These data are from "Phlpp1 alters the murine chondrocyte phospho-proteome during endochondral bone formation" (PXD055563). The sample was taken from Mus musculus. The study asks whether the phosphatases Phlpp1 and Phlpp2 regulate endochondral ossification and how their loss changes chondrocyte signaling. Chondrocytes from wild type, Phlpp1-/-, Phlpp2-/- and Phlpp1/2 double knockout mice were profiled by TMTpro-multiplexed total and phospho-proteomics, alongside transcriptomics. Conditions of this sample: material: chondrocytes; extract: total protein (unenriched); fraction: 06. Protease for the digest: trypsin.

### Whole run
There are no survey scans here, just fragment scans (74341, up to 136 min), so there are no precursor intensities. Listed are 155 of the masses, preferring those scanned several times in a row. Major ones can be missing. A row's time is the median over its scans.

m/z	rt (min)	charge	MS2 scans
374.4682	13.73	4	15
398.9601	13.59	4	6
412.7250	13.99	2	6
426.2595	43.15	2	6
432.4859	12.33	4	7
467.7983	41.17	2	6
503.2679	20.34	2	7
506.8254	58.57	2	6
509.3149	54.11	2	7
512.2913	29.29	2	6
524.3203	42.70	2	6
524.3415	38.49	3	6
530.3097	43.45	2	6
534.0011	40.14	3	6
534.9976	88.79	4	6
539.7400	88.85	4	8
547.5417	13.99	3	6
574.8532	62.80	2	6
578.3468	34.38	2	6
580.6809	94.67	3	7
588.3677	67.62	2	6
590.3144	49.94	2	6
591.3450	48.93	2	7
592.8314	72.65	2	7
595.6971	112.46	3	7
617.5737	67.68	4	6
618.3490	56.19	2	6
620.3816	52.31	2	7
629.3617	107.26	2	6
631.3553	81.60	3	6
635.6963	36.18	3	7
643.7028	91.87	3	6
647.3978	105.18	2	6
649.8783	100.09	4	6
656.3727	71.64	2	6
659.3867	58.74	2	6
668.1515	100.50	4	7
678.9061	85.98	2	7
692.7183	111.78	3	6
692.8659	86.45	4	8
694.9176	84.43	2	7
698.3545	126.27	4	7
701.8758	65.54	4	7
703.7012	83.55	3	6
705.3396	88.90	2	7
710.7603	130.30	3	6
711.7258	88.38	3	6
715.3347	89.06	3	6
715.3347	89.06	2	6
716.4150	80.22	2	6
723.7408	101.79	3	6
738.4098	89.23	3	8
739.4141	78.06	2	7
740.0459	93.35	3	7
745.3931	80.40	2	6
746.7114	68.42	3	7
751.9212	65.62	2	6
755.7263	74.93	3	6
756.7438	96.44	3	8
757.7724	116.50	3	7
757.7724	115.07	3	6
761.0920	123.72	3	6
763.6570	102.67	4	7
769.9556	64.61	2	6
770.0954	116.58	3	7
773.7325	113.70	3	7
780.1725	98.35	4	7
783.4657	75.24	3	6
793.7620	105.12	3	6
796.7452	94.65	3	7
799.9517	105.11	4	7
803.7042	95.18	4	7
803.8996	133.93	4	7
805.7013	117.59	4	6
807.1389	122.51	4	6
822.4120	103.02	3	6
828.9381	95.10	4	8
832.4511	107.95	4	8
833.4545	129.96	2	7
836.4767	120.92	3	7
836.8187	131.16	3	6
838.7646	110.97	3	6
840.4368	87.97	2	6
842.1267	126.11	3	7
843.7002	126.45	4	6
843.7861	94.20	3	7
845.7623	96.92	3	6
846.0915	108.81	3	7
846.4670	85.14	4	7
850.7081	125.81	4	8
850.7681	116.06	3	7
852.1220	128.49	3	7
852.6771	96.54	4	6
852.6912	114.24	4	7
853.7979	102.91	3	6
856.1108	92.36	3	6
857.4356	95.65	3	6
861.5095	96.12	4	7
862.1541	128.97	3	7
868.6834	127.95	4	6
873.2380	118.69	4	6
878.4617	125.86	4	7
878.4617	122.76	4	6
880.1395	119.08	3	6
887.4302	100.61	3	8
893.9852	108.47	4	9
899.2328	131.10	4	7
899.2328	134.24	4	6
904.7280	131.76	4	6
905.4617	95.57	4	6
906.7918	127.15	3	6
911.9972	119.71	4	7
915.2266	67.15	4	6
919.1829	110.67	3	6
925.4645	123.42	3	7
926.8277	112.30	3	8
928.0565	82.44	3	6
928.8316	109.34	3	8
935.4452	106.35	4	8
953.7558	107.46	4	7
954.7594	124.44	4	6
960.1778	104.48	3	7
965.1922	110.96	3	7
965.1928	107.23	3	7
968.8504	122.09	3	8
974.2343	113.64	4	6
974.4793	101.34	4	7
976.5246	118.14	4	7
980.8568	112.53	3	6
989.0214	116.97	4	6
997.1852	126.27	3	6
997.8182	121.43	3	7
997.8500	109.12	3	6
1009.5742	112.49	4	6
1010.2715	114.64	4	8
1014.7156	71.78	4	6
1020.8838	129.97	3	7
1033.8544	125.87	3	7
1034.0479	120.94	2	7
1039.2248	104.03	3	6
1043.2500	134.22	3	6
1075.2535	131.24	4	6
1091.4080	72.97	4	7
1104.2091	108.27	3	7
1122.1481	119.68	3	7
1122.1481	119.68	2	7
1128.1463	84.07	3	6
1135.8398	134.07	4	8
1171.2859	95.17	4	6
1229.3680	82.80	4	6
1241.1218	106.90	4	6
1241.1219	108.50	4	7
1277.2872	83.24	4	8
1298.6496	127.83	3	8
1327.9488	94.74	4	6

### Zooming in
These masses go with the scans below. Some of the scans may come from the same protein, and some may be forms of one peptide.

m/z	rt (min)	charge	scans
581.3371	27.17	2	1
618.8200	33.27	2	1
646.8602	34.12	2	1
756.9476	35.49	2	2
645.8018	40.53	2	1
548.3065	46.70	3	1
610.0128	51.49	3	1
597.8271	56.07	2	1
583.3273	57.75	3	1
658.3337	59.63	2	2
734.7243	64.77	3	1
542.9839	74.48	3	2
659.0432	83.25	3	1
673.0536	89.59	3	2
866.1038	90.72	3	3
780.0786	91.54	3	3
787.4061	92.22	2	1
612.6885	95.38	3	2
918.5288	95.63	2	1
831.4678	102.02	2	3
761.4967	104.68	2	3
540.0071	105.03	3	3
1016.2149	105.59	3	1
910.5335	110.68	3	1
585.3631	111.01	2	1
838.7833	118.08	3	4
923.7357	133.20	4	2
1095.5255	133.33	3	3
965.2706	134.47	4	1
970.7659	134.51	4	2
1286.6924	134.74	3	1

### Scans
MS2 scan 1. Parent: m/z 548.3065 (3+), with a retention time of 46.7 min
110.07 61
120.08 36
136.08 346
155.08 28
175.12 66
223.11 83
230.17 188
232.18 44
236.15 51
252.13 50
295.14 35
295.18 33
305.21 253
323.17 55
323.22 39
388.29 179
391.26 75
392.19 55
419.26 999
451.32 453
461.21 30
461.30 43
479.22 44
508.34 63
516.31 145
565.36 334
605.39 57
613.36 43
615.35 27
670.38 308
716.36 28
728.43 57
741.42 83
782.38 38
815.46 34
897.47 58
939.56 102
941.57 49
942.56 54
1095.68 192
Identified fragments: 451.32 is y1, 565.36 is y2, 728.43 is y3, 815.46 is y4, 419.26 is b1, 516.31 is b2, 613.36 is b3, 670.38 is b4, 741.42 is b5, 897.47 is b7-H2O, 391.26 is a1, 155.08 is internal PG, 252.13 is internal PPG, 323.17 is internal PPGA, 136.08 is Y immonium, 305.21 is intact tag
Top candidate: [+304.2071]-NPPGASSYNK[+304.2071] (almost certain, 99%)
Protein: Heterogeneous nuclear ribonucleoprotein U-like protein 1 (Hnrnpul1, Q8VDM6)

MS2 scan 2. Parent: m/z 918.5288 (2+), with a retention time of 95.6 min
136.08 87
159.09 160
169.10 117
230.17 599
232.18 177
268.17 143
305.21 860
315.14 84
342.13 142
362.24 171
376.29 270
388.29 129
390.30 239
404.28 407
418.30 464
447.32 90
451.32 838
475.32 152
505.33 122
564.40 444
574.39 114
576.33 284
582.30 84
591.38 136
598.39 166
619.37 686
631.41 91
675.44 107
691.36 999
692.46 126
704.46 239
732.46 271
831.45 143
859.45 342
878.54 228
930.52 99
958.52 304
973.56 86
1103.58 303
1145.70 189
Identified fragments: 451.32 is y1, 564.40 is y2, 692.46 is y3, 878.54 is y4, 1145.70 is y7, 404.28 is b1, 576.33 is b3, 691.36 is b4, 859.45 is b6, 958.52 is b7, 675.44 is y3-NH3, 376.29 is a1, 831.45 is a6, 930.52 is a7, 169.10 is internal PA, 268.17 is internal PAV, 315.14 is internal WQ, 582.30 is internal PAVWQ, 159.09 is W immonium, 305.21 is intact tag
Top candidate: [+304.2071]-VGDDPAVWQLK[+304.2071] (almost certain, 99%)
Protein: Talin-1 (Tln1, P26039)

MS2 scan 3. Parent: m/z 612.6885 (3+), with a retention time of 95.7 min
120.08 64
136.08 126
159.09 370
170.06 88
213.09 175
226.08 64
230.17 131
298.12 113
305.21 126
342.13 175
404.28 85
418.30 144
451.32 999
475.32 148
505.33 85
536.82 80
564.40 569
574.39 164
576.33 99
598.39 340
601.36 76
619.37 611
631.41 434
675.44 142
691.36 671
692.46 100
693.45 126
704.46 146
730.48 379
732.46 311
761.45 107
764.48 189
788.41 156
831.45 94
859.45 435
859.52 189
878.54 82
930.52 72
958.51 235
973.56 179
The same neutral mass as scan 2, in a different charge state and at about the same time. Shared peaks include scan 2's b3, b4, b6, b7, y1, y2, y3 and y4.
Identified fragments: 451.32 is y1, 564.40 is y2, 692.46 is y3, 878.54 is y4, 404.28 is b1, 576.33 is b3, 691.36 is b4, 788.41 is b5, 859.45 is b6, 958.51 is b7, 675.44 is y3-NH3, 831.45 is a6, 930.52 is a7, 213.09 is internal DP, 159.09 is W immonium, 305.21 is intact tag
Top candidate: [+304.2071]-VGDDPAVWQLK[+304.2071] (almost certain, 99%)
Protein: Talin-1 (Tln1, P26039)
Likely also present: [+304.2071]-GIVGVENVAELK[+304.2071] (3+, m/z 612.71): 475.32 is b2, 574.39 is b3, 631.41 is b4, 693.45 is y3, 730.48 is b5, 764.48 is y4, 859.52 is b6, 973.56 is b7

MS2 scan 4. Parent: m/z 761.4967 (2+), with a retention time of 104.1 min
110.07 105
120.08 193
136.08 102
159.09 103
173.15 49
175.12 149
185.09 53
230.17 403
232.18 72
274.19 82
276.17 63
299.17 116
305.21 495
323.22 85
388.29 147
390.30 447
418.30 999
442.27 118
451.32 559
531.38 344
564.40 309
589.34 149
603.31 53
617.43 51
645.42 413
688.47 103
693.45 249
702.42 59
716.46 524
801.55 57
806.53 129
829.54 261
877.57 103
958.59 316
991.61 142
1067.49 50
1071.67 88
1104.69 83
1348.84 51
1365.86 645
Identified fragments: 451.32 is y1, 564.40 is y2, 693.45 is y3, 806.53 is y4, 877.57 is y5, 991.61 is y6, 1104.69 is y7, 418.30 is b1, 531.38 is b2, 645.42 is b3, 716.46 is b4, 829.54 is b5, 958.59 is b6, 1071.67 is b7, 390.30 is a1, 617.43 is a3, 688.47 is a4, 801.55 is a5, 299.17 is internal INA, 305.21 is intact tag
Top candidate: [+304.2071]-LINAIELK[+304.2071] (almost certain, 99%)
Protein: Methionine--tRNA ligase, cytoplasmic (Mars1, Q68FL6)

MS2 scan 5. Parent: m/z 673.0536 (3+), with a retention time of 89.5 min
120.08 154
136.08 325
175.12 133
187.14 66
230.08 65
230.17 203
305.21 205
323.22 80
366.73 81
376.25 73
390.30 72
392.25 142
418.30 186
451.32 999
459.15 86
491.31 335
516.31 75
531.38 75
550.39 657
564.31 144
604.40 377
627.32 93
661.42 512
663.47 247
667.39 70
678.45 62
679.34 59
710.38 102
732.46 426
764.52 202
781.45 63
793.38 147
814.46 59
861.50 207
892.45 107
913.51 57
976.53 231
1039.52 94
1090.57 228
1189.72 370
Identified fragments: 451.32 is y1, 550.39 is y2, 663.47 is y3, 764.52 is y4, 392.25 is b1, 491.31 is b2, 604.40 is b3, 661.42 is b4, 732.46 is b5, 861.50 is b6, 976.53 is b7, 1090.57 is b8, 230.08 is internal DN, 136.08 is Y immonium, 305.21 is intact tag
Top candidate: [+304.2071]-SVLGAEDNYTLVK[+304.2071] (almost certain, 99%)
Protein: Methionine--tRNA ligase, cytoplasmic (Mars1, Q68FL6)

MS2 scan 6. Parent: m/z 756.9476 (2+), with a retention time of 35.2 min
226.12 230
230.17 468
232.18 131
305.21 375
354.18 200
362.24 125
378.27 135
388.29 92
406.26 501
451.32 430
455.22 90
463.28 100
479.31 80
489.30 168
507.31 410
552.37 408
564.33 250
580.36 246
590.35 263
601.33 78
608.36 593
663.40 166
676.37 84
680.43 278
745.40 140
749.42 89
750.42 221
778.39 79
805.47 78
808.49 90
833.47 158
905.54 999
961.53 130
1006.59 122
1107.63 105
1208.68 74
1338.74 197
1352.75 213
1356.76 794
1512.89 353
Identified fragments: 451.32 is y1, 552.37 is y2, 680.43 is y3, 808.49 is y4, 905.54 is y5, 1006.59 is y6, 1107.63 is y7, 406.26 is b1, 507.31 is b2, 608.36 is b3, 833.47 is b5, 961.53 is b6, 663.40 is y3-NH3, 489.30 is b2-H2O, 590.35 is b3-H2O, 378.27 is a1, 479.31 is a2, 580.36 is a3, 805.47 is a5, 1512.89 is precursor, 226.12 is internal PQ, 354.18 is internal PQQ, 455.22 is internal TPQQ, 305.21 is intact tag
Top candidate: [+304.2071]-TTTPQQTK[+304.2071] (almost certain, 99%)
Protein: Methionine--tRNA ligase, cytoplasmic (Mars1, Q68FL6)

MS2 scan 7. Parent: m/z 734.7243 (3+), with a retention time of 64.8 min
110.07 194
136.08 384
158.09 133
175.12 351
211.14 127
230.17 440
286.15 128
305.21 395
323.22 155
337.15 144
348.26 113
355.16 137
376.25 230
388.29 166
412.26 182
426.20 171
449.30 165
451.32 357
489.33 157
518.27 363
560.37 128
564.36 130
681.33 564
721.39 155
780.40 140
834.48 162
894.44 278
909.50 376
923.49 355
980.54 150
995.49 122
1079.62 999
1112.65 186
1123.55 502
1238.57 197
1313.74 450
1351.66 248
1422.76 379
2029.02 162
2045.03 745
Identified fragments: 175.12 is y1, 518.27 is y5, 681.33 is y6, 780.40 is y7, 894.44 is y8, 995.49 is y9, 1123.55 is y10, 1238.57 is y11, 1351.66 is y12, 1079.62 is b6, 1422.76 is b9, 158.09 is y1-NH3, 286.15 is y2-NH3, 721.39 is b3-NH3, 834.48 is b4-NH3, 136.08 is Y immonium, 305.21 is intact tag
Top candidate: [+304.2071]-RNYILDQTNVYGSAQR (almost certain, 99%)
Protein: Heterogeneous nuclear ribonucleoprotein U-like protein 1 (Hnrnpul1, Q8VDM6)

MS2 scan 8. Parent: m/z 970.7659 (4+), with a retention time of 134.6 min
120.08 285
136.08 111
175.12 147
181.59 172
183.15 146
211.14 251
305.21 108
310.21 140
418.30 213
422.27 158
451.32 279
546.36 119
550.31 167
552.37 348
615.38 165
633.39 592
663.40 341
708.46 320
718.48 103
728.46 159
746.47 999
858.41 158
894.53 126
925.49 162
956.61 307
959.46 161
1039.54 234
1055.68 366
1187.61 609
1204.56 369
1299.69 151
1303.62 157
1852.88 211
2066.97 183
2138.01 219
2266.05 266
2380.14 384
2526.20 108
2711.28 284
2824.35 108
Identified fragments: 175.12 is y1, 858.41 is y7, 959.46 is y8, 1204.56 is y11, 1303.62 is y12, 2066.97 is y19, 2138.01 is y20, 2380.14 is y22, 418.30 is b1, 546.36 is b2, 633.39 is b3, 746.47 is b4, 956.61 is b6, 1055.68 is b7, 615.38 is b3-H2O, 728.46 is b4-H2O, 718.48 is a4, 183.15 is internal IP-CO, 211.14 is internal IP, 310.21 is internal PLV, 120.08 is F immonium, 136.08 is Y immonium, 305.21 is intact tag
Top candidate: [+304.2071]-IQSIPLVIGQFLEAVDQNTAIVGSTTGSNYYVR with a sodium ion in place of a proton (+21.982 Da) (unlocalised) (about even, 40%); alternatively none of these (about even, 60%)
Protein: 26S proteasome regulatory subunit 6B (Psmc4, P54775), if the peptide is right

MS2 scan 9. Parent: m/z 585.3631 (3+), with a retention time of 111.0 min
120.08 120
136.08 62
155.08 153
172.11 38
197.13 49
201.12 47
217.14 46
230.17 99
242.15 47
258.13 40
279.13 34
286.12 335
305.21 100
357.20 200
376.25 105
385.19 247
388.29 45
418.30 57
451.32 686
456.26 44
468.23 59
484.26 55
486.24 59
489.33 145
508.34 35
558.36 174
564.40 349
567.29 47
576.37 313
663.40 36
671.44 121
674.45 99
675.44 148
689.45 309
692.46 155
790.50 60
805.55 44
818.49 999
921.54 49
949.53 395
Identified fragments: 451.32 is y1, 564.40 is y2, 692.46 is y3, 805.55 is y4, 376.25 is b1, 489.33 is b2, 576.37 is b3, 689.45 is b4, 818.49 is b5, 949.53 is b6, 674.45 is y3-H2O, 675.44 is y3-NH3, 558.36 is b3-H2O, 671.44 is b4-H2O, 790.50 is a5, 921.54 is a6, 201.12 is internal LS, 242.15 is internal IQ, 305.21 is intact tag
Top candidate: [+304.2071]-ALSLEMIQLK[+304.2071] (almost certain, 99%)
Protein: cGMP-dependent protein kinase 2 (Prkg2, Q61410)

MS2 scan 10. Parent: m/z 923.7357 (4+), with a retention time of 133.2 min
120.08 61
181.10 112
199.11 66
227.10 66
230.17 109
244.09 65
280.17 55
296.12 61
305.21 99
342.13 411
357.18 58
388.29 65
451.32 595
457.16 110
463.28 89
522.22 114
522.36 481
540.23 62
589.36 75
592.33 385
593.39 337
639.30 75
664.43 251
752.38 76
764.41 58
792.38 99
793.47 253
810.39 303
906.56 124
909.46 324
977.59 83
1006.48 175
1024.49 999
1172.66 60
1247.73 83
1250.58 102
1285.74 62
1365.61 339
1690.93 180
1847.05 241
Identified fragments: 451.32 is y1, 522.36 is y2, 593.39 is y3, 664.43 is y4, 793.47 is y5, 906.56 is y6, 977.59 is y7, 1247.73 is y11, 463.28 is b2, 592.33 is b3, 810.39 is b4, 909.46 is b5, 1024.49 is b6, 1250.58 is b8, 1365.61 is b9, 792.38 is b4-H2O, 1006.48 is b6-H2O, 181.10 is internal PT-H2O, 199.11 is internal PT, 227.10 is internal PE, 244.09 is internal EN, 342.13 is internal DPE, 357.18 is internal NEL, 457.16 is internal DPED, 540.23 is internal PEDPT, 639.30 is internal PEDPTV, 305.21 is intact tag
Top candidate: [+304.2071]-GTEW[+31.9898]VDPEDPTVIAENELLGAAAAIEAAAK[+304.2071] (highly likely, 90%)
Protein: Talin-1 (Tln1, P26039)

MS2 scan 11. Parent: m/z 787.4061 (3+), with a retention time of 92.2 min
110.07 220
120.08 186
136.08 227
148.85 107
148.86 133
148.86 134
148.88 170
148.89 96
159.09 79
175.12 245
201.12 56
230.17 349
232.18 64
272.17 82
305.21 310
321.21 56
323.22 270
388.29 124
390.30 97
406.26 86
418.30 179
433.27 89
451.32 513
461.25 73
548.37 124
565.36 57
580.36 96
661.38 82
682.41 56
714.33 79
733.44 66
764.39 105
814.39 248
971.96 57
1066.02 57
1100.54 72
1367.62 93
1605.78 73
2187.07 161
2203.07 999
Identified fragments: 175.12 is y1, 461.25 is y4, 714.33 is y13++, 814.39 is y15++, 971.96 is y18++, 418.30 is b1, 733.44 is b4, 390.30 is a1, 120.08 is F immonium, 305.21 is intact tag
Top candidate: [+304.2071]-LLSDSLPPSTGTFQEAQSR, carrying a sodium ion in place of a proton (+21.982 Da) at an undetermined site (about even, 40%); alternatively none of these (about even, 60%)
Protein: Talin-1 (Tln1, P26039), if the peptide is right

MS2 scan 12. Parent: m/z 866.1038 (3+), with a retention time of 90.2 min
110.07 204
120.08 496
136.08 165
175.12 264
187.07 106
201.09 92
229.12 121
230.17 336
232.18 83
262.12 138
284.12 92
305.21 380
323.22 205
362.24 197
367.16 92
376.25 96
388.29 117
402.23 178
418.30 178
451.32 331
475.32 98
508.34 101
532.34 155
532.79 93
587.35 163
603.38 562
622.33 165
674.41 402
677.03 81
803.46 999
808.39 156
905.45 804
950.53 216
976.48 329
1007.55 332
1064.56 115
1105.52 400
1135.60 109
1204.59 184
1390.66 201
Identified fragments: 175.12 is y1, 622.33 is y5, 808.39 is y7, 905.45 is y8, 976.48 is y9, 1105.52 is y10, 1204.59 is y11, 1390.66 is y13, 362.24 is b1, 475.32 is b2, 532.34 is b3, 603.38 is b4, 674.41 is b5, 803.46 is b6, 950.53 is b7, 1007.55 is b8, 1064.56 is b9, 1135.60 is b10, 187.07 is internal GE, 201.09 is internal AE, 229.12 is internal EV, 262.12 is internal FGG, 284.12 is internal PGE, 120.08 is F immonium, 305.21 is intact tag
Top candidate: [+304.2071]-GLGAAEFGGAAGEVEAPGETFAQR (almost certain, 99%)
Protein: Polymerase (RNA) II (DNA directed) polypeptide M (Polr2m, A0A3B2WBC6)

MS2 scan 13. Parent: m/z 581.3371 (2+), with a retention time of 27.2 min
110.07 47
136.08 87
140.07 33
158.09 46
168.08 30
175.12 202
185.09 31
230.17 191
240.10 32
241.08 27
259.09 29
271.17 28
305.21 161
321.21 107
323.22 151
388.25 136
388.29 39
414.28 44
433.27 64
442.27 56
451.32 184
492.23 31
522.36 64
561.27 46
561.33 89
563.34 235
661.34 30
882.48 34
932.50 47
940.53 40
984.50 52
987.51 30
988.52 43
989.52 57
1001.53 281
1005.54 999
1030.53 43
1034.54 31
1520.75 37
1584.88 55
Identified fragments: 175.12 is y1, 433.27 is b1, 561.33 is b2, 158.09 is y1-NH3, 271.17 is y2-NH3, 305.21 is intact tag
Top candidate: [+304.2071]-QQQANLR (highly likely, 90%)
Protein: G patch domain-containing protein 11 (Gpatch11, Q3UFS4)

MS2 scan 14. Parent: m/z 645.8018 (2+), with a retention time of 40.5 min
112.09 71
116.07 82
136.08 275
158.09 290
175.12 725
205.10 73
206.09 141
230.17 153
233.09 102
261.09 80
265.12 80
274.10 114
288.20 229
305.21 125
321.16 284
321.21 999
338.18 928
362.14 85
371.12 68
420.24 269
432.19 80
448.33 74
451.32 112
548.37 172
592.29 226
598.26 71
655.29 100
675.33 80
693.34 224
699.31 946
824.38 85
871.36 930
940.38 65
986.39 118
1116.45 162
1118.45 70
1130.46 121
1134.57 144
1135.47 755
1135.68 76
Identified fragments: 175.12 is y1, 338.18 is y2, 598.26 is y4, 699.31 is y5, 871.36 is y7, 420.24 is b1, 592.29 is b3, 693.34 is b4, 824.38 is b5, 158.09 is y1-NH3, 321.16 is y2-NH3, 675.33 is b4-H2O, 205.10 is internal TM-CO, 233.09 is internal TM, 261.09 is internal ME, 274.10 is internal GDT, 362.14 is internal TME, 112.09 is R-NH3 immonium, 136.08 is Y immonium, 305.21 is intact tag
Top candidate: [+304.2071]-N[+0.9840]GDTMEYR (almost certain, 99%)
Protein: Talin-1 (Tln1, P26039)

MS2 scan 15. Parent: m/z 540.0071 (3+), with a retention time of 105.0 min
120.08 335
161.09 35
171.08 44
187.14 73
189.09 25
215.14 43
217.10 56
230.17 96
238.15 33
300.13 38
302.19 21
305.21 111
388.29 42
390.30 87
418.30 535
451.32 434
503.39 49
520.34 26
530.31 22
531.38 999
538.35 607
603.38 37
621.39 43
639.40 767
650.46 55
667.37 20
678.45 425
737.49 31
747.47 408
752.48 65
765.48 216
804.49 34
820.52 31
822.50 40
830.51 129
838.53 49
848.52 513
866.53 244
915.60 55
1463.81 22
Identified fragments: 451.32 is y1, 538.35 is y2, 639.40 is y3, 752.48 is y4, 418.30 is b1, 531.38 is b2, 678.45 is b3, 765.48 is b4, 866.53 is b5, 520.34 is y2-H2O, 621.39 is y3-H2O, 747.47 is b4-H2O, 848.52 is b5-H2O, 390.30 is a1, 503.39 is a2, 650.46 is a3, 737.49 is a4, 838.53 is a5, 161.09 is internal ST-CO, 171.08 is internal ST-H2O, 187.14 is internal TI-CO, 189.09 is internal ST, 215.14 is internal TI, 120.08 is F immonium, 305.21 is intact tag
Top candidate: [+304.2071]-LIFSTITSK[+304.2071] (almost certain, 99%)
Protein: 26S proteasome regulatory subunit 6B (Psmc4, P54775)

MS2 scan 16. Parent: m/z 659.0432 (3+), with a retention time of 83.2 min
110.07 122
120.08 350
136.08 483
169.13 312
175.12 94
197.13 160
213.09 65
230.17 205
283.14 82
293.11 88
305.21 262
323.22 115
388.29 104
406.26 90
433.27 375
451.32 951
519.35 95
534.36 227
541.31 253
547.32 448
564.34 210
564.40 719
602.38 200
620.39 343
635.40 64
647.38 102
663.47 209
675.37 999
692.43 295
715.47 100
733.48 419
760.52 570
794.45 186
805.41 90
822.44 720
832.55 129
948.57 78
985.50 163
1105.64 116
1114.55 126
Identified fragments: 451.32 is y1, 564.40 is y2, 663.47 is y3, 760.52 is y4, 433.27 is b1, 547.32 is b2, 675.37 is b3, 822.44 is b4, 985.50 is b5, 1114.55 is b6, 805.41 is b4-NH3, 647.38 is a3, 794.45 is a4, 169.13 is internal PV-CO, 197.13 is internal PV, 293.11 is internal YE, 120.08 is F immonium, 136.08 is Y immonium, 305.21 is intact tag
Top candidate: [+304.2071]-QNQFYETPVIK[+304.2071] (almost certain, 99%)
Protein: Heterogeneous nuclear ribonucleoprotein U-like protein 1 (Hnrnpul1, Q8VDM6)

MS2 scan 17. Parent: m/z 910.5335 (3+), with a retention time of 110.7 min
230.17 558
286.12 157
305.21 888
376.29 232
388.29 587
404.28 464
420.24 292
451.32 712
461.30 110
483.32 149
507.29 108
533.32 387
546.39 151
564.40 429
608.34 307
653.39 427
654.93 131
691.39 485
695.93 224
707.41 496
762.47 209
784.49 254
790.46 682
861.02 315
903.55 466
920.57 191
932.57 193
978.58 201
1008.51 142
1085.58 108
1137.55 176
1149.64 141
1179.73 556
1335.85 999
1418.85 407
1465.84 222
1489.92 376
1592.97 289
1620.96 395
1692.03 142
Identified fragments: 451.32 is y1, 564.40 is y2, 784.49 is y4, 1085.58 is y7, 420.24 is b1, 533.32 is b2, 483.32 is b3++, 653.39 is b6++, 1418.85 is b7, 546.39 is y2-H2O, 305.21 is intact tag
Top candidate: [+304.2071]-DLK[+304.2071]PENLILDADGYLK[+304.2071] (almost certain, 99%)
Protein: cGMP-dependent protein kinase 2 (Prkg2, Q61410)

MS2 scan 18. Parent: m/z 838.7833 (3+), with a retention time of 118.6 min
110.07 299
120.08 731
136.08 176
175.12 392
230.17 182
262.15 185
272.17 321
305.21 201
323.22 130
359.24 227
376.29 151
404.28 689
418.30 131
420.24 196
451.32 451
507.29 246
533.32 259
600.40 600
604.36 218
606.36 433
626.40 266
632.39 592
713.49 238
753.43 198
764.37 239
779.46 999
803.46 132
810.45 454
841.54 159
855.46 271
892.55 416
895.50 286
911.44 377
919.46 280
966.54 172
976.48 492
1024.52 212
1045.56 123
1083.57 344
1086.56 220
Identified fragments: 175.12 is y1, 764.37 is y7, 911.44 is y8, 1024.52 is y9, 404.28 is b1, 600.40 is b3, 713.49 is b4, 841.54 is b5, 376.29 is a1, 120.08 is F immonium, 136.08 is Y immonium, 305.21 is intact tag
Top candidate: [+304.2071]-VPVLQLDSGNYLFSASAIC[+57.0215]R (highly likely, 90%)
Protein: Methionine--tRNA ligase, cytoplasmic (Mars1, Q68FL6)

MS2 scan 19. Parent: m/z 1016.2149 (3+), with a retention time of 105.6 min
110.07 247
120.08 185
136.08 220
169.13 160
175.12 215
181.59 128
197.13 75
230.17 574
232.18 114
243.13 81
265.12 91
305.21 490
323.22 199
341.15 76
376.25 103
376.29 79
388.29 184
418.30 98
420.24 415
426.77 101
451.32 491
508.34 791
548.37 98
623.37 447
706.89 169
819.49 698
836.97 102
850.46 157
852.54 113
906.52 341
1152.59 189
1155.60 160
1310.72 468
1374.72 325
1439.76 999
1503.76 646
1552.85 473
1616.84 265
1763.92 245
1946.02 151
Identified fragments: 451.32 is y1, 508.34 is y2, 623.37 is y3, 819.49 is y5, 906.52 is y6, 420.24 is b1, 852.54 is b2, 426.77 is b2++, 1374.72 is b6, 1503.76 is b7, 1616.84 is b8, 1763.92 is b9, 706.89 is y10-H2O++, 1310.72 is b6-CH4SO, 1439.76 is b7-CH4SO, 1552.85 is b8-CH4SO, 169.13 is internal PV-CO, 197.13 is internal PV, 243.13 is internal EI, 265.12 is internal YT, 120.08 is F immonium, 136.08 is Y immonium, 305.21 is intact tag
Top candidate: [+304.2071]-DK[+304.2071]PM[+15.9949]YDEIFYTLSPVDGK[+304.2071] (almost certain, 99%)
Protein: EH domain-containing protein 3 (Ehd3, Q9QXY6)

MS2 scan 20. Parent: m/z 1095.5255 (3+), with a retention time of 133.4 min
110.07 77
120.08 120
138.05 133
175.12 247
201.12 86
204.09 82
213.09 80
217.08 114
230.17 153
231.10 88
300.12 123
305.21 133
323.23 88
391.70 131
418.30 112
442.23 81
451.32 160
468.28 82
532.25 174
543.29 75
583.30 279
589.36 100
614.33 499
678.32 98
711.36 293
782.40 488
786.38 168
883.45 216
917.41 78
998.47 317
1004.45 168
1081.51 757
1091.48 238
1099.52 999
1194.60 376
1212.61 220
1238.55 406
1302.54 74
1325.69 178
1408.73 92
Identified fragments: 175.12 is y1, 678.32 is y6, 1302.54 is y12, 468.28 is b1, 583.30 is b2, 711.36 is b3, 782.40 is b4, 883.45 is b5, 998.47 is b6, 1099.52 is b7, 1212.61 is b8, 1325.69 is b9, 532.25 is y4-H2O, 543.29 is y5-CH4SO, 614.33 is y6-CH4SO, 786.38 is y8-CH4SO, 917.41 is y9-CH4SO, 1004.45 is y10-CH4SO, 1091.48 is y11-CH4SO, 1238.55 is y12-CH4SO, 1081.51 is b7-H2O, 1194.60 is b8-H2O, 1408.73 is b10-H2O, 201.12 is internal TV, 213.09 is internal TE-H2O, 217.08 is internal TD, 231.10 is internal TE, 120.08 is F immonium, 305.21 is intact tag
Top candidate: [+304.2071]-YDQATDTILTVTENIFSSMGDAGEM[+15.9949]VR (highly likely, 85%); alternatively none of these (less likely, 15%)
Protein: Talin-1 (Tln1, P26039)

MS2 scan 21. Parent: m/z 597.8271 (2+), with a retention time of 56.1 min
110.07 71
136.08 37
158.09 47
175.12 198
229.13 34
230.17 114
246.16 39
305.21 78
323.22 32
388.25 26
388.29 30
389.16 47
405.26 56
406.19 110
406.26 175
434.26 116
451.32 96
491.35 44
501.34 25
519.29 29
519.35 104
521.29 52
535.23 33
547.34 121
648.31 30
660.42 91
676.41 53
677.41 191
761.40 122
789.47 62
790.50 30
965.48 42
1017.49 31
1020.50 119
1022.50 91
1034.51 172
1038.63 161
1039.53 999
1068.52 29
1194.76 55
Identified fragments: 175.12 is y1, 246.16 is y2, 406.19 is y3, 535.23 is y4, 648.31 is y5, 761.40 is y6, 434.26 is b1, 547.34 is b2, 660.42 is b3, 789.47 is b4, 158.09 is y1-NH3, 229.13 is y2-NH3, 389.16 is y3-NH3, 406.26 is a1, 519.35 is a2, 305.21 is intact tag
Top candidate: [+304.2071]-ELIEC[+57.0215]AR (almost certain, 99%)
Protein: Talin-1 (Tln1, P26039) (or a close relative)

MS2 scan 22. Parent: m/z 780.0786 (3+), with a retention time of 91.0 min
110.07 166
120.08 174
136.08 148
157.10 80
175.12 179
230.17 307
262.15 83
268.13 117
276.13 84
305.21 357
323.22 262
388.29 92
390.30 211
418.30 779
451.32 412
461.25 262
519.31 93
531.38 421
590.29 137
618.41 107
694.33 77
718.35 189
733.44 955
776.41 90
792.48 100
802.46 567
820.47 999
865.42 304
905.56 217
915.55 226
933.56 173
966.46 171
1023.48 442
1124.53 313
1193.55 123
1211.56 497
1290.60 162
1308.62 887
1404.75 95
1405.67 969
Identified fragments: 175.12 is y1, 262.15 is y2, 461.25 is y4, 590.29 is y5, 718.35 is y6, 865.42 is y7, 966.46 is y8, 1023.48 is y9, 1124.53 is y10, 1211.56 is y11, 1308.62 is y12, 1405.67 is y13, 418.30 is b1, 531.38 is b2, 618.41 is b3, 733.44 is b4, 820.47 is b5, 933.56 is b6, 1193.55 is y11-H2O, 1290.60 is y12-H2O, 694.33 is y13-H2O++, 802.46 is b5-H2O, 915.55 is b6-H2O, 390.30 is a1, 792.48 is a5, 905.56 is a6, 276.13 is internal FQ, 120.08 is F immonium, 305.21 is intact tag
Top candidate: [+304.2071]-LLSDSLPPSTGTFQEAQSR (almost certain, 99%)
Protein: Talin-1 (Tln1, P26039)

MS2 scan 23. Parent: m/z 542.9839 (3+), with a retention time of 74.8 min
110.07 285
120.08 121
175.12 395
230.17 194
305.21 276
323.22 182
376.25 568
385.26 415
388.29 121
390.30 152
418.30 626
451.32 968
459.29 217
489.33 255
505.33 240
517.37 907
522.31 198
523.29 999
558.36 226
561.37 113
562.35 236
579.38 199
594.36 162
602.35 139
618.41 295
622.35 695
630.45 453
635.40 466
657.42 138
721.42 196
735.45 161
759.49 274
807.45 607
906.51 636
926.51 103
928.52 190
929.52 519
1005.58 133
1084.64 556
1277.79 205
Identified fragments: 175.12 is y1, 385.26 is y3, 522.31 is y4, 635.40 is y5, 807.45 is y7, 906.51 is y8, 1005.58 is y9, 376.25 is b1, 523.29 is b2, 622.35 is b3, 721.42 is b4, 459.29 is b2-CH4SO, 558.36 is b3-CH4SO, 657.42 is b4-CH4SO, 594.36 is a3, 110.07 is H immonium, 305.21 is intact tag
Top candidate: [+304.2071]-AM[+15.9949]VVVGDLHPLR (almost certain, 99%)
Protein: Ribosome biogenesis protein SLX9 homolog (Slx9, P58468)

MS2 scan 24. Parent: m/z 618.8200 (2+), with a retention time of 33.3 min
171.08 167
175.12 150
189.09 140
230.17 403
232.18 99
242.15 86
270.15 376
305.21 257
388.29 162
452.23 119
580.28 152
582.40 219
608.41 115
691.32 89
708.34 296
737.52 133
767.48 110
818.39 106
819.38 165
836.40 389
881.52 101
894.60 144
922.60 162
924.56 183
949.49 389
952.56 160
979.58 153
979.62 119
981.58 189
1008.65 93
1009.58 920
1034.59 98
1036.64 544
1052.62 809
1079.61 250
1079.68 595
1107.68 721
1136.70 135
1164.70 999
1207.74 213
Identified fragments: 175.12 is y1, 452.23 is y3, 580.28 is y4, 708.34 is y5, 836.40 is y6, 949.49 is y7, 189.09 is b2, 691.32 is y5-NH3, 819.38 is y6-NH3, 171.08 is b2-H2O, 270.15 is b3-H2O
Top candidate: STVLQQQYNR (almost certain, 99%)
Protein: Talin-1 (Tln1, P26039)

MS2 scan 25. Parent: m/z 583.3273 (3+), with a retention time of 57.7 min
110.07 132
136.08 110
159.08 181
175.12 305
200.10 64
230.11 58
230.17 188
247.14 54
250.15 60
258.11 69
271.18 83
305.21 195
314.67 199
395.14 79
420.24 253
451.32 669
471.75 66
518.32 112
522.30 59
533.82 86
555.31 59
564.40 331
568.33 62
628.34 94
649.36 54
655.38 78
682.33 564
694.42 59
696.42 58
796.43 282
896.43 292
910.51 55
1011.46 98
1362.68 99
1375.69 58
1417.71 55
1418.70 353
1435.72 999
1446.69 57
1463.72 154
Identified fragments: 175.12 is y1, 522.30 is y4, 682.33 is y5, 896.43 is y7, 1011.46 is y8, 533.82 is b4++, 649.36 is b6++, 271.18 is y2-NH3, 395.14 is internal C[+57.0215]AY, 136.08 is Y immonium, 305.21 is intact tag
Top candidate: [+304.2071]-K[+304.2071]DVDC[+57.0215]AYLR (almost certain, 99%)
Protein: Keratin, type II cuticular Hb5 (Krt85, Q9Z2T6) (or a close relative), a common contaminant

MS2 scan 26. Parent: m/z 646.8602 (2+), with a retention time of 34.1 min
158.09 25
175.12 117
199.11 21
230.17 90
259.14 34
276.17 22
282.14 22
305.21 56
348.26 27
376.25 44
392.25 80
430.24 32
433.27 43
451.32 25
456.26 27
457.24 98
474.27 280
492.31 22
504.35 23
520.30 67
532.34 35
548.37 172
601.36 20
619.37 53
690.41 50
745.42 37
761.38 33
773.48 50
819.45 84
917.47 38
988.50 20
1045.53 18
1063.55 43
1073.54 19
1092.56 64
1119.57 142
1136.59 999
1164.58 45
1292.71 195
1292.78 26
Identified fragments: 175.12 is y1, 276.17 is y2, 474.27 is y4, 761.38 is y7, 917.47 is y9, 376.25 is b1, 433.27 is b2, 532.34 is b3, 619.37 is b4, 690.41 is b5, 819.45 is b6, 158.09 is y1-NH3, 259.14 is y2-NH3, 456.26 is y4-H2O, 457.24 is y4-NH3, 601.36 is b4-H2O, 348.26 is a1, 504.35 is a3, 1292.71 is precursor, 305.21 is intact tag
Top candidate: [+304.2071]-AGVSAEPTTR (almost certain, 99%)
Protein: cGMP-dependent protein kinase 2 (Prkg2, Q61410)

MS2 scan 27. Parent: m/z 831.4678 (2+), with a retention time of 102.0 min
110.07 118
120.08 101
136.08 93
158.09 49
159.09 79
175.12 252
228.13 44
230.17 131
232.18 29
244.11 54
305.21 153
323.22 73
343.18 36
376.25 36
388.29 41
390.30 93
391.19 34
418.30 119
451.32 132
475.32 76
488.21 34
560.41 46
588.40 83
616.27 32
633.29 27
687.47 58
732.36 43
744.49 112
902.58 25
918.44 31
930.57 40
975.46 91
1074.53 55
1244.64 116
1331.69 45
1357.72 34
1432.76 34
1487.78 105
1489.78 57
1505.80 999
Identified fragments: 175.12 is y1, 391.19 is y3, 633.29 is y5, 732.36 is y6, 918.44 is y7, 975.46 is y8, 1074.53 is y9, 1244.64 is y11, 418.30 is b1, 475.32 is b2, 588.40 is b3, 687.47 is b4, 744.49 is b5, 930.57 is b6, 158.09 is y1-NH3, 488.21 is y4-NH3, 616.27 is y5-NH3, 390.30 is a1, 560.41 is a3, 902.58 is a6, 343.18 is internal VGW, 159.09 is W immonium, 305.21 is intact tag
Top candidate: [+304.2071]-LGLVGWVQNTDR (almost certain, 99%)
Protein: Acylphosphatase-1 (Acyp1, P56376)

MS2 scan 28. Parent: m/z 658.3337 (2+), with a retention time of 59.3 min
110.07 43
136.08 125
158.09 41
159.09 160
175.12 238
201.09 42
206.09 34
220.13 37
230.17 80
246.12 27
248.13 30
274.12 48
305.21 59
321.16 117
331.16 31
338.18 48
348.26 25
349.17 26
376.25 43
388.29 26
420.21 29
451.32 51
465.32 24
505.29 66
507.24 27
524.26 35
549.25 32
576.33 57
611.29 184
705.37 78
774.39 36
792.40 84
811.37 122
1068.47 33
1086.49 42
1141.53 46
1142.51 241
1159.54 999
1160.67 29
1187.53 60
Identified fragments: 175.12 is y1, 338.18 is y2, 524.26 is y3, 611.29 is y4, 811.37 is y6, 376.25 is b1, 505.29 is b2, 576.33 is b3, 705.37 is b4, 792.40 is b5, 158.09 is y1-NH3, 321.16 is y2-NH3, 507.24 is y3-NH3, 774.39 is b5-H2O, 348.26 is a1, 201.09 is internal EA, 246.12 is internal SW-CO, 274.12 is internal SW, 136.08 is Y immonium, 159.09 is W immonium, 305.21 is intact tag
Top candidate: [+304.2071]-AEAESWYR (almost certain, 99%)
Protein: Keratin, type II cuticular Hb5 (Krt85, Q9Z2T6) (or a close relative), a common contaminant

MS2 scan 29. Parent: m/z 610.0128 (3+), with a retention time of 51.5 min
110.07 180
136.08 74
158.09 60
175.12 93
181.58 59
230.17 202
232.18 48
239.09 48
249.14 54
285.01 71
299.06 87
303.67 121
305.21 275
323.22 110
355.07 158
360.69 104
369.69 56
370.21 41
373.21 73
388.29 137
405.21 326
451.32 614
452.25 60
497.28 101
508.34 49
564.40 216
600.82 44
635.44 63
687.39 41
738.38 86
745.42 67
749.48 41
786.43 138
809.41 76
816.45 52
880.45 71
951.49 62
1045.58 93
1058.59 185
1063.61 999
Identified fragments: 451.32 is y1, 564.40 is y2, 635.44 is y3, 749.48 is y4, 452.25 is b1, 738.38 is b4, 809.41 is b5, 880.45 is b6, 951.49 is b7, 745.42 is b5-CH4SO, 816.45 is b6-CH4SO, 305.21 is intact tag
Top candidate: [+304.2071]-M[+15.9949]ATNAAAQNAIK[+304.2071] (almost certain, 99%)
Protein: Talin-1 (Tln1, P26039)

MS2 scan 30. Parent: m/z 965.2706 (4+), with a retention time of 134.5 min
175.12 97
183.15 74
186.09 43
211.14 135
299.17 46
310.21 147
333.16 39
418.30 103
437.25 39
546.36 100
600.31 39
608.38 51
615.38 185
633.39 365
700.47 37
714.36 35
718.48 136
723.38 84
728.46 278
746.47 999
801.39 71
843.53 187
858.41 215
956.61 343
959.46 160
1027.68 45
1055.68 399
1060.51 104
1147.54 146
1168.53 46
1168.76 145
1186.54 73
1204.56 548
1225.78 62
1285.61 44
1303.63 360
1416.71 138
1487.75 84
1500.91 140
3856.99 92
Identified fragments: 175.12 is y1, 437.25 is y3, 600.31 is y4, 714.36 is y5, 801.39 is y6, 858.41 is y7, 959.46 is y8, 1060.51 is y9, 1147.54 is y10, 1204.56 is y11, 1303.63 is y12, 1416.71 is y13, 1487.75 is y14, 418.30 is b1, 546.36 is b2, 633.39 is b3, 746.47 is b4, 843.53 is b5, 956.61 is b6, 1055.68 is b7, 1168.76 is b8, 1225.78 is b9, 1500.91 is b11, 1186.54 is y11-H2O, 1285.61 is y12-H2O, 615.38 is b3-H2O, 728.46 is b4-H2O, 718.48 is a4, 1027.68 is a7, 183.15 is internal IP-CO, 186.09 is internal GQ, 211.14 is internal IP, 299.17 is internal IGQ, 310.21 is internal PLV, 333.16 is internal GQF, 608.38 is internal PLVIGQ
Top candidate: [+304.2071]-IQSIPLVIGQFLEAVDQNTAIVGSTTGSNYYVR (almost certain, 99%)
Protein: 26S proteasome regulatory subunit 6B (Psmc4, P54775)

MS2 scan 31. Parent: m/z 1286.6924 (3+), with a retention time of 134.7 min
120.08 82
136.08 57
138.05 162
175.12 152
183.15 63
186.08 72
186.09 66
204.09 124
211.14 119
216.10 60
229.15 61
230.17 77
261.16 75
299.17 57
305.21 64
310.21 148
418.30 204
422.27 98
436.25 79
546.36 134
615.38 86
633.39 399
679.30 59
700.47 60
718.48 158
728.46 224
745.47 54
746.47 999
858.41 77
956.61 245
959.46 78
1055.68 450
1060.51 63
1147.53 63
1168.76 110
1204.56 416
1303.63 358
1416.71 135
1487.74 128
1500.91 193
Same neutral mass as scan 30, in a different charge state and at about the same time. Shared peaks include scan 30's y7, y8, y9, y10, y11, y12, y13 and y14.
Identified fragments: 175.12 is y1, 858.41 is y7, 959.46 is y8, 1060.51 is y9, 1147.53 is y10, 1204.56 is y11, 1303.63 is y12, 1416.71 is y13, 1487.74 is y14, 418.30 is b1, 546.36 is b2, 633.39 is b3, 746.47 is b4, 956.61 is b6, 1055.68 is b7, 1168.76 is b8, 1500.91 is b11, 615.38 is b3-H2O, 728.46 is b4-H2O, 718.48 is a4, 183.15 is internal IP-CO, 186.09 is internal GQ, 211.14 is internal IP, 216.10 is internal QS, 261.16 is internal FL, 299.17 is internal IGQ, 310.21 is internal PLV, 120.08 is F immonium, 136.08 is Y immonium, 305.21 is intact tag
Top candidate: [+304.2071]-IQSIPLVIGQFLEAVDQNTAIVGSTTGSNYYVR (almost certain, 99%)
Protein: 26S proteasome regulatory subunit 6B (Psmc4, P54775)

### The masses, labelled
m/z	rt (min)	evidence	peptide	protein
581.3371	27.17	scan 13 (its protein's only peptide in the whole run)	[+304.2071]-QQQANLR	Gpatch11 (rests on one peptide)
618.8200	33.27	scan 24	STVLQQQYNR	Tln1
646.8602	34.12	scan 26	[+304.2071]-AGVSAEPTTR	Prkg2
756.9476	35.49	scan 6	[+304.2071]-TTTPQQTK[+304.2071]	Mars1
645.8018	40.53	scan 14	[+304.2071]-N[+0.9840]GDTMEYR	Tln1
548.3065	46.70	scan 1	[+304.2071]-NPPGASSYNK[+304.2071]	Hnrnpul1
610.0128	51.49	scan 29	[+304.2071]-M[+15.9949]ATNAAAQNAIK[+304.2071]	Tln1
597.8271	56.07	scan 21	[+304.2071]-ELIEC[+57.0215]AR	Tln1 (or a close relative)
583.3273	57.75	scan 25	[+304.2071]-K[+304.2071]DVDC[+57.0215]AYLR	Krt85 (or a close relative), a contaminant
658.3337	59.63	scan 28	[+304.2071]-AEAESWYR	Krt85 (or a close relative), a contaminant
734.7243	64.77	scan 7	[+304.2071]-RNYILDQTNVYGSAQR	Hnrnpul1
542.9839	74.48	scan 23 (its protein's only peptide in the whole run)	[+304.2071]-AM[+15.9949]VVVGDLHPLR	Slx9 (rests on one peptide)
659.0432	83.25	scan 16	[+304.2071]-QNQFYETPVIK[+304.2071]	Hnrnpul1
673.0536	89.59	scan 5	[+304.2071]-SVLGAEDNYTLVK[+304.2071]	Mars1
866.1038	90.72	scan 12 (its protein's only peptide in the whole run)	[+304.2071]-GLGAAEFGGAAGEVEAPGETFAQR	Polr2m (rests on one peptide)
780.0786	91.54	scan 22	[+304.2071]-LLSDSLPPSTGTFQEAQSR	Tln1
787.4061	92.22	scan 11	[+304.2071]-LLSDSLPPSTGTFQEAQSR with a sodium ion in place of a proton (+21.982 Da); the site is not settled (only a guess)	Tln1, if the peptide is right
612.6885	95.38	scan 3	[+304.2071]-VGDDPAVWQLK[+304.2071]	Tln1
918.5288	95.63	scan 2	[+304.2071]-VGDDPAVWQLK[+304.2071]	Tln1
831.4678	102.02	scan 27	[+304.2071]-LGLVGWVQNTDR	Acyp1
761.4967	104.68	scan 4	[+304.2071]-LINAIELK[+304.2071]	Mars1
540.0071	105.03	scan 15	[+304.2071]-LIFSTITSK[+304.2071]	Psmc4
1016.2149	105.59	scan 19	[+304.2071]-DK[+304.2071]PM[+15.9949]YDEIFYTLSPVDGK[+304.2071]	Ehd3
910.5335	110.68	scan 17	[+304.2071]-DLK[+304.2071]PENLILDADGYLK[+304.2071]	Prkg2
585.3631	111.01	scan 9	[+304.2071]-ALSLEMIQLK[+304.2071]	Prkg2
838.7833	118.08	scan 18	[+304.2071]-VPVLQLDSGNYLFSASAIC[+57.0215]R	Mars1
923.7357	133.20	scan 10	[+304.2071]-GTEW[+31.9898]VDPEDPTVIAENELLGAAAAIEAAAK[+304.2071]	Tln1
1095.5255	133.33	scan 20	[+304.2071]-YDQATDTILTVTENIFSSMGDAGEM[+15.9949]VR	Tln1
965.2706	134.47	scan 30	[+304.2071]-IQSIPLVIGQFLEAVDQNTAIVGSTTGSNYYVR	Psmc4
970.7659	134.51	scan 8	[+304.2071]-IQSIPLVIGQFLEAVDQNTAIVGSTTGSNYYVR, carrying a sodium ion in place of a proton (+21.982 Da) at an undetermined site (only a guess)	Psmc4, if the peptide is right
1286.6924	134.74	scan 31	[+304.2071]-IQSIPLVIGQFLEAVDQNTAIVGSTTGSNYYVR	Psmc4

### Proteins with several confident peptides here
- Scans 1, 7 and 16: 3 peptides of Heterogeneous nuclear ribonucleoprotein U-like protein 1 (Hnrnpul1, Q8VDM6). These scans cover residues 107-117, 501-516 and 725-734 of its 859 residues.
- Scans 2, 3, 10, 14, 20, 21, 22, 24 and 29: 8 peptides of Talin-1 (Tln1, P26039). These scans cover residues 75-82, 429-438, 798-824, 899-910, 1223-1241, 1949-1955, 2105-2115 and 2292-2321 of its 2541 residues. 1 of the peptides could also come from a close relative. Scan 11 may belong here too.
- Scans 4, 5, 6 and 18: 4 peptides of Methionine--tRNA ligase, cytoplasmic (Mars1, Q68FL6). These scans cover residues 48-67, 359-366, 426-433 and 569-581 of its 902 residues.
- Scans 9, 17 and 26: 3 peptides of cGMP-dependent protein kinase 2 (Prkg2, Q61410). These scans cover residues 123-132, 429-438 and 576-591 of its 762 residues.
- Scans 15, 30 and 31: 2 peptides of 26S proteasome regulatory subunit 6B (Psmc4, P54775). These scans cover residues 82-114 and 343-351 of its 418 residues. Scan 8 may belong here too.
- Scans 25 and 28: 2 peptides of Keratin, type II cuticular Hb5 (Krt85, Q9Z2T6), a common contaminant. These scans cover residues 230-238 and 308-315 of its 507 residues. Each could also come from a close relative.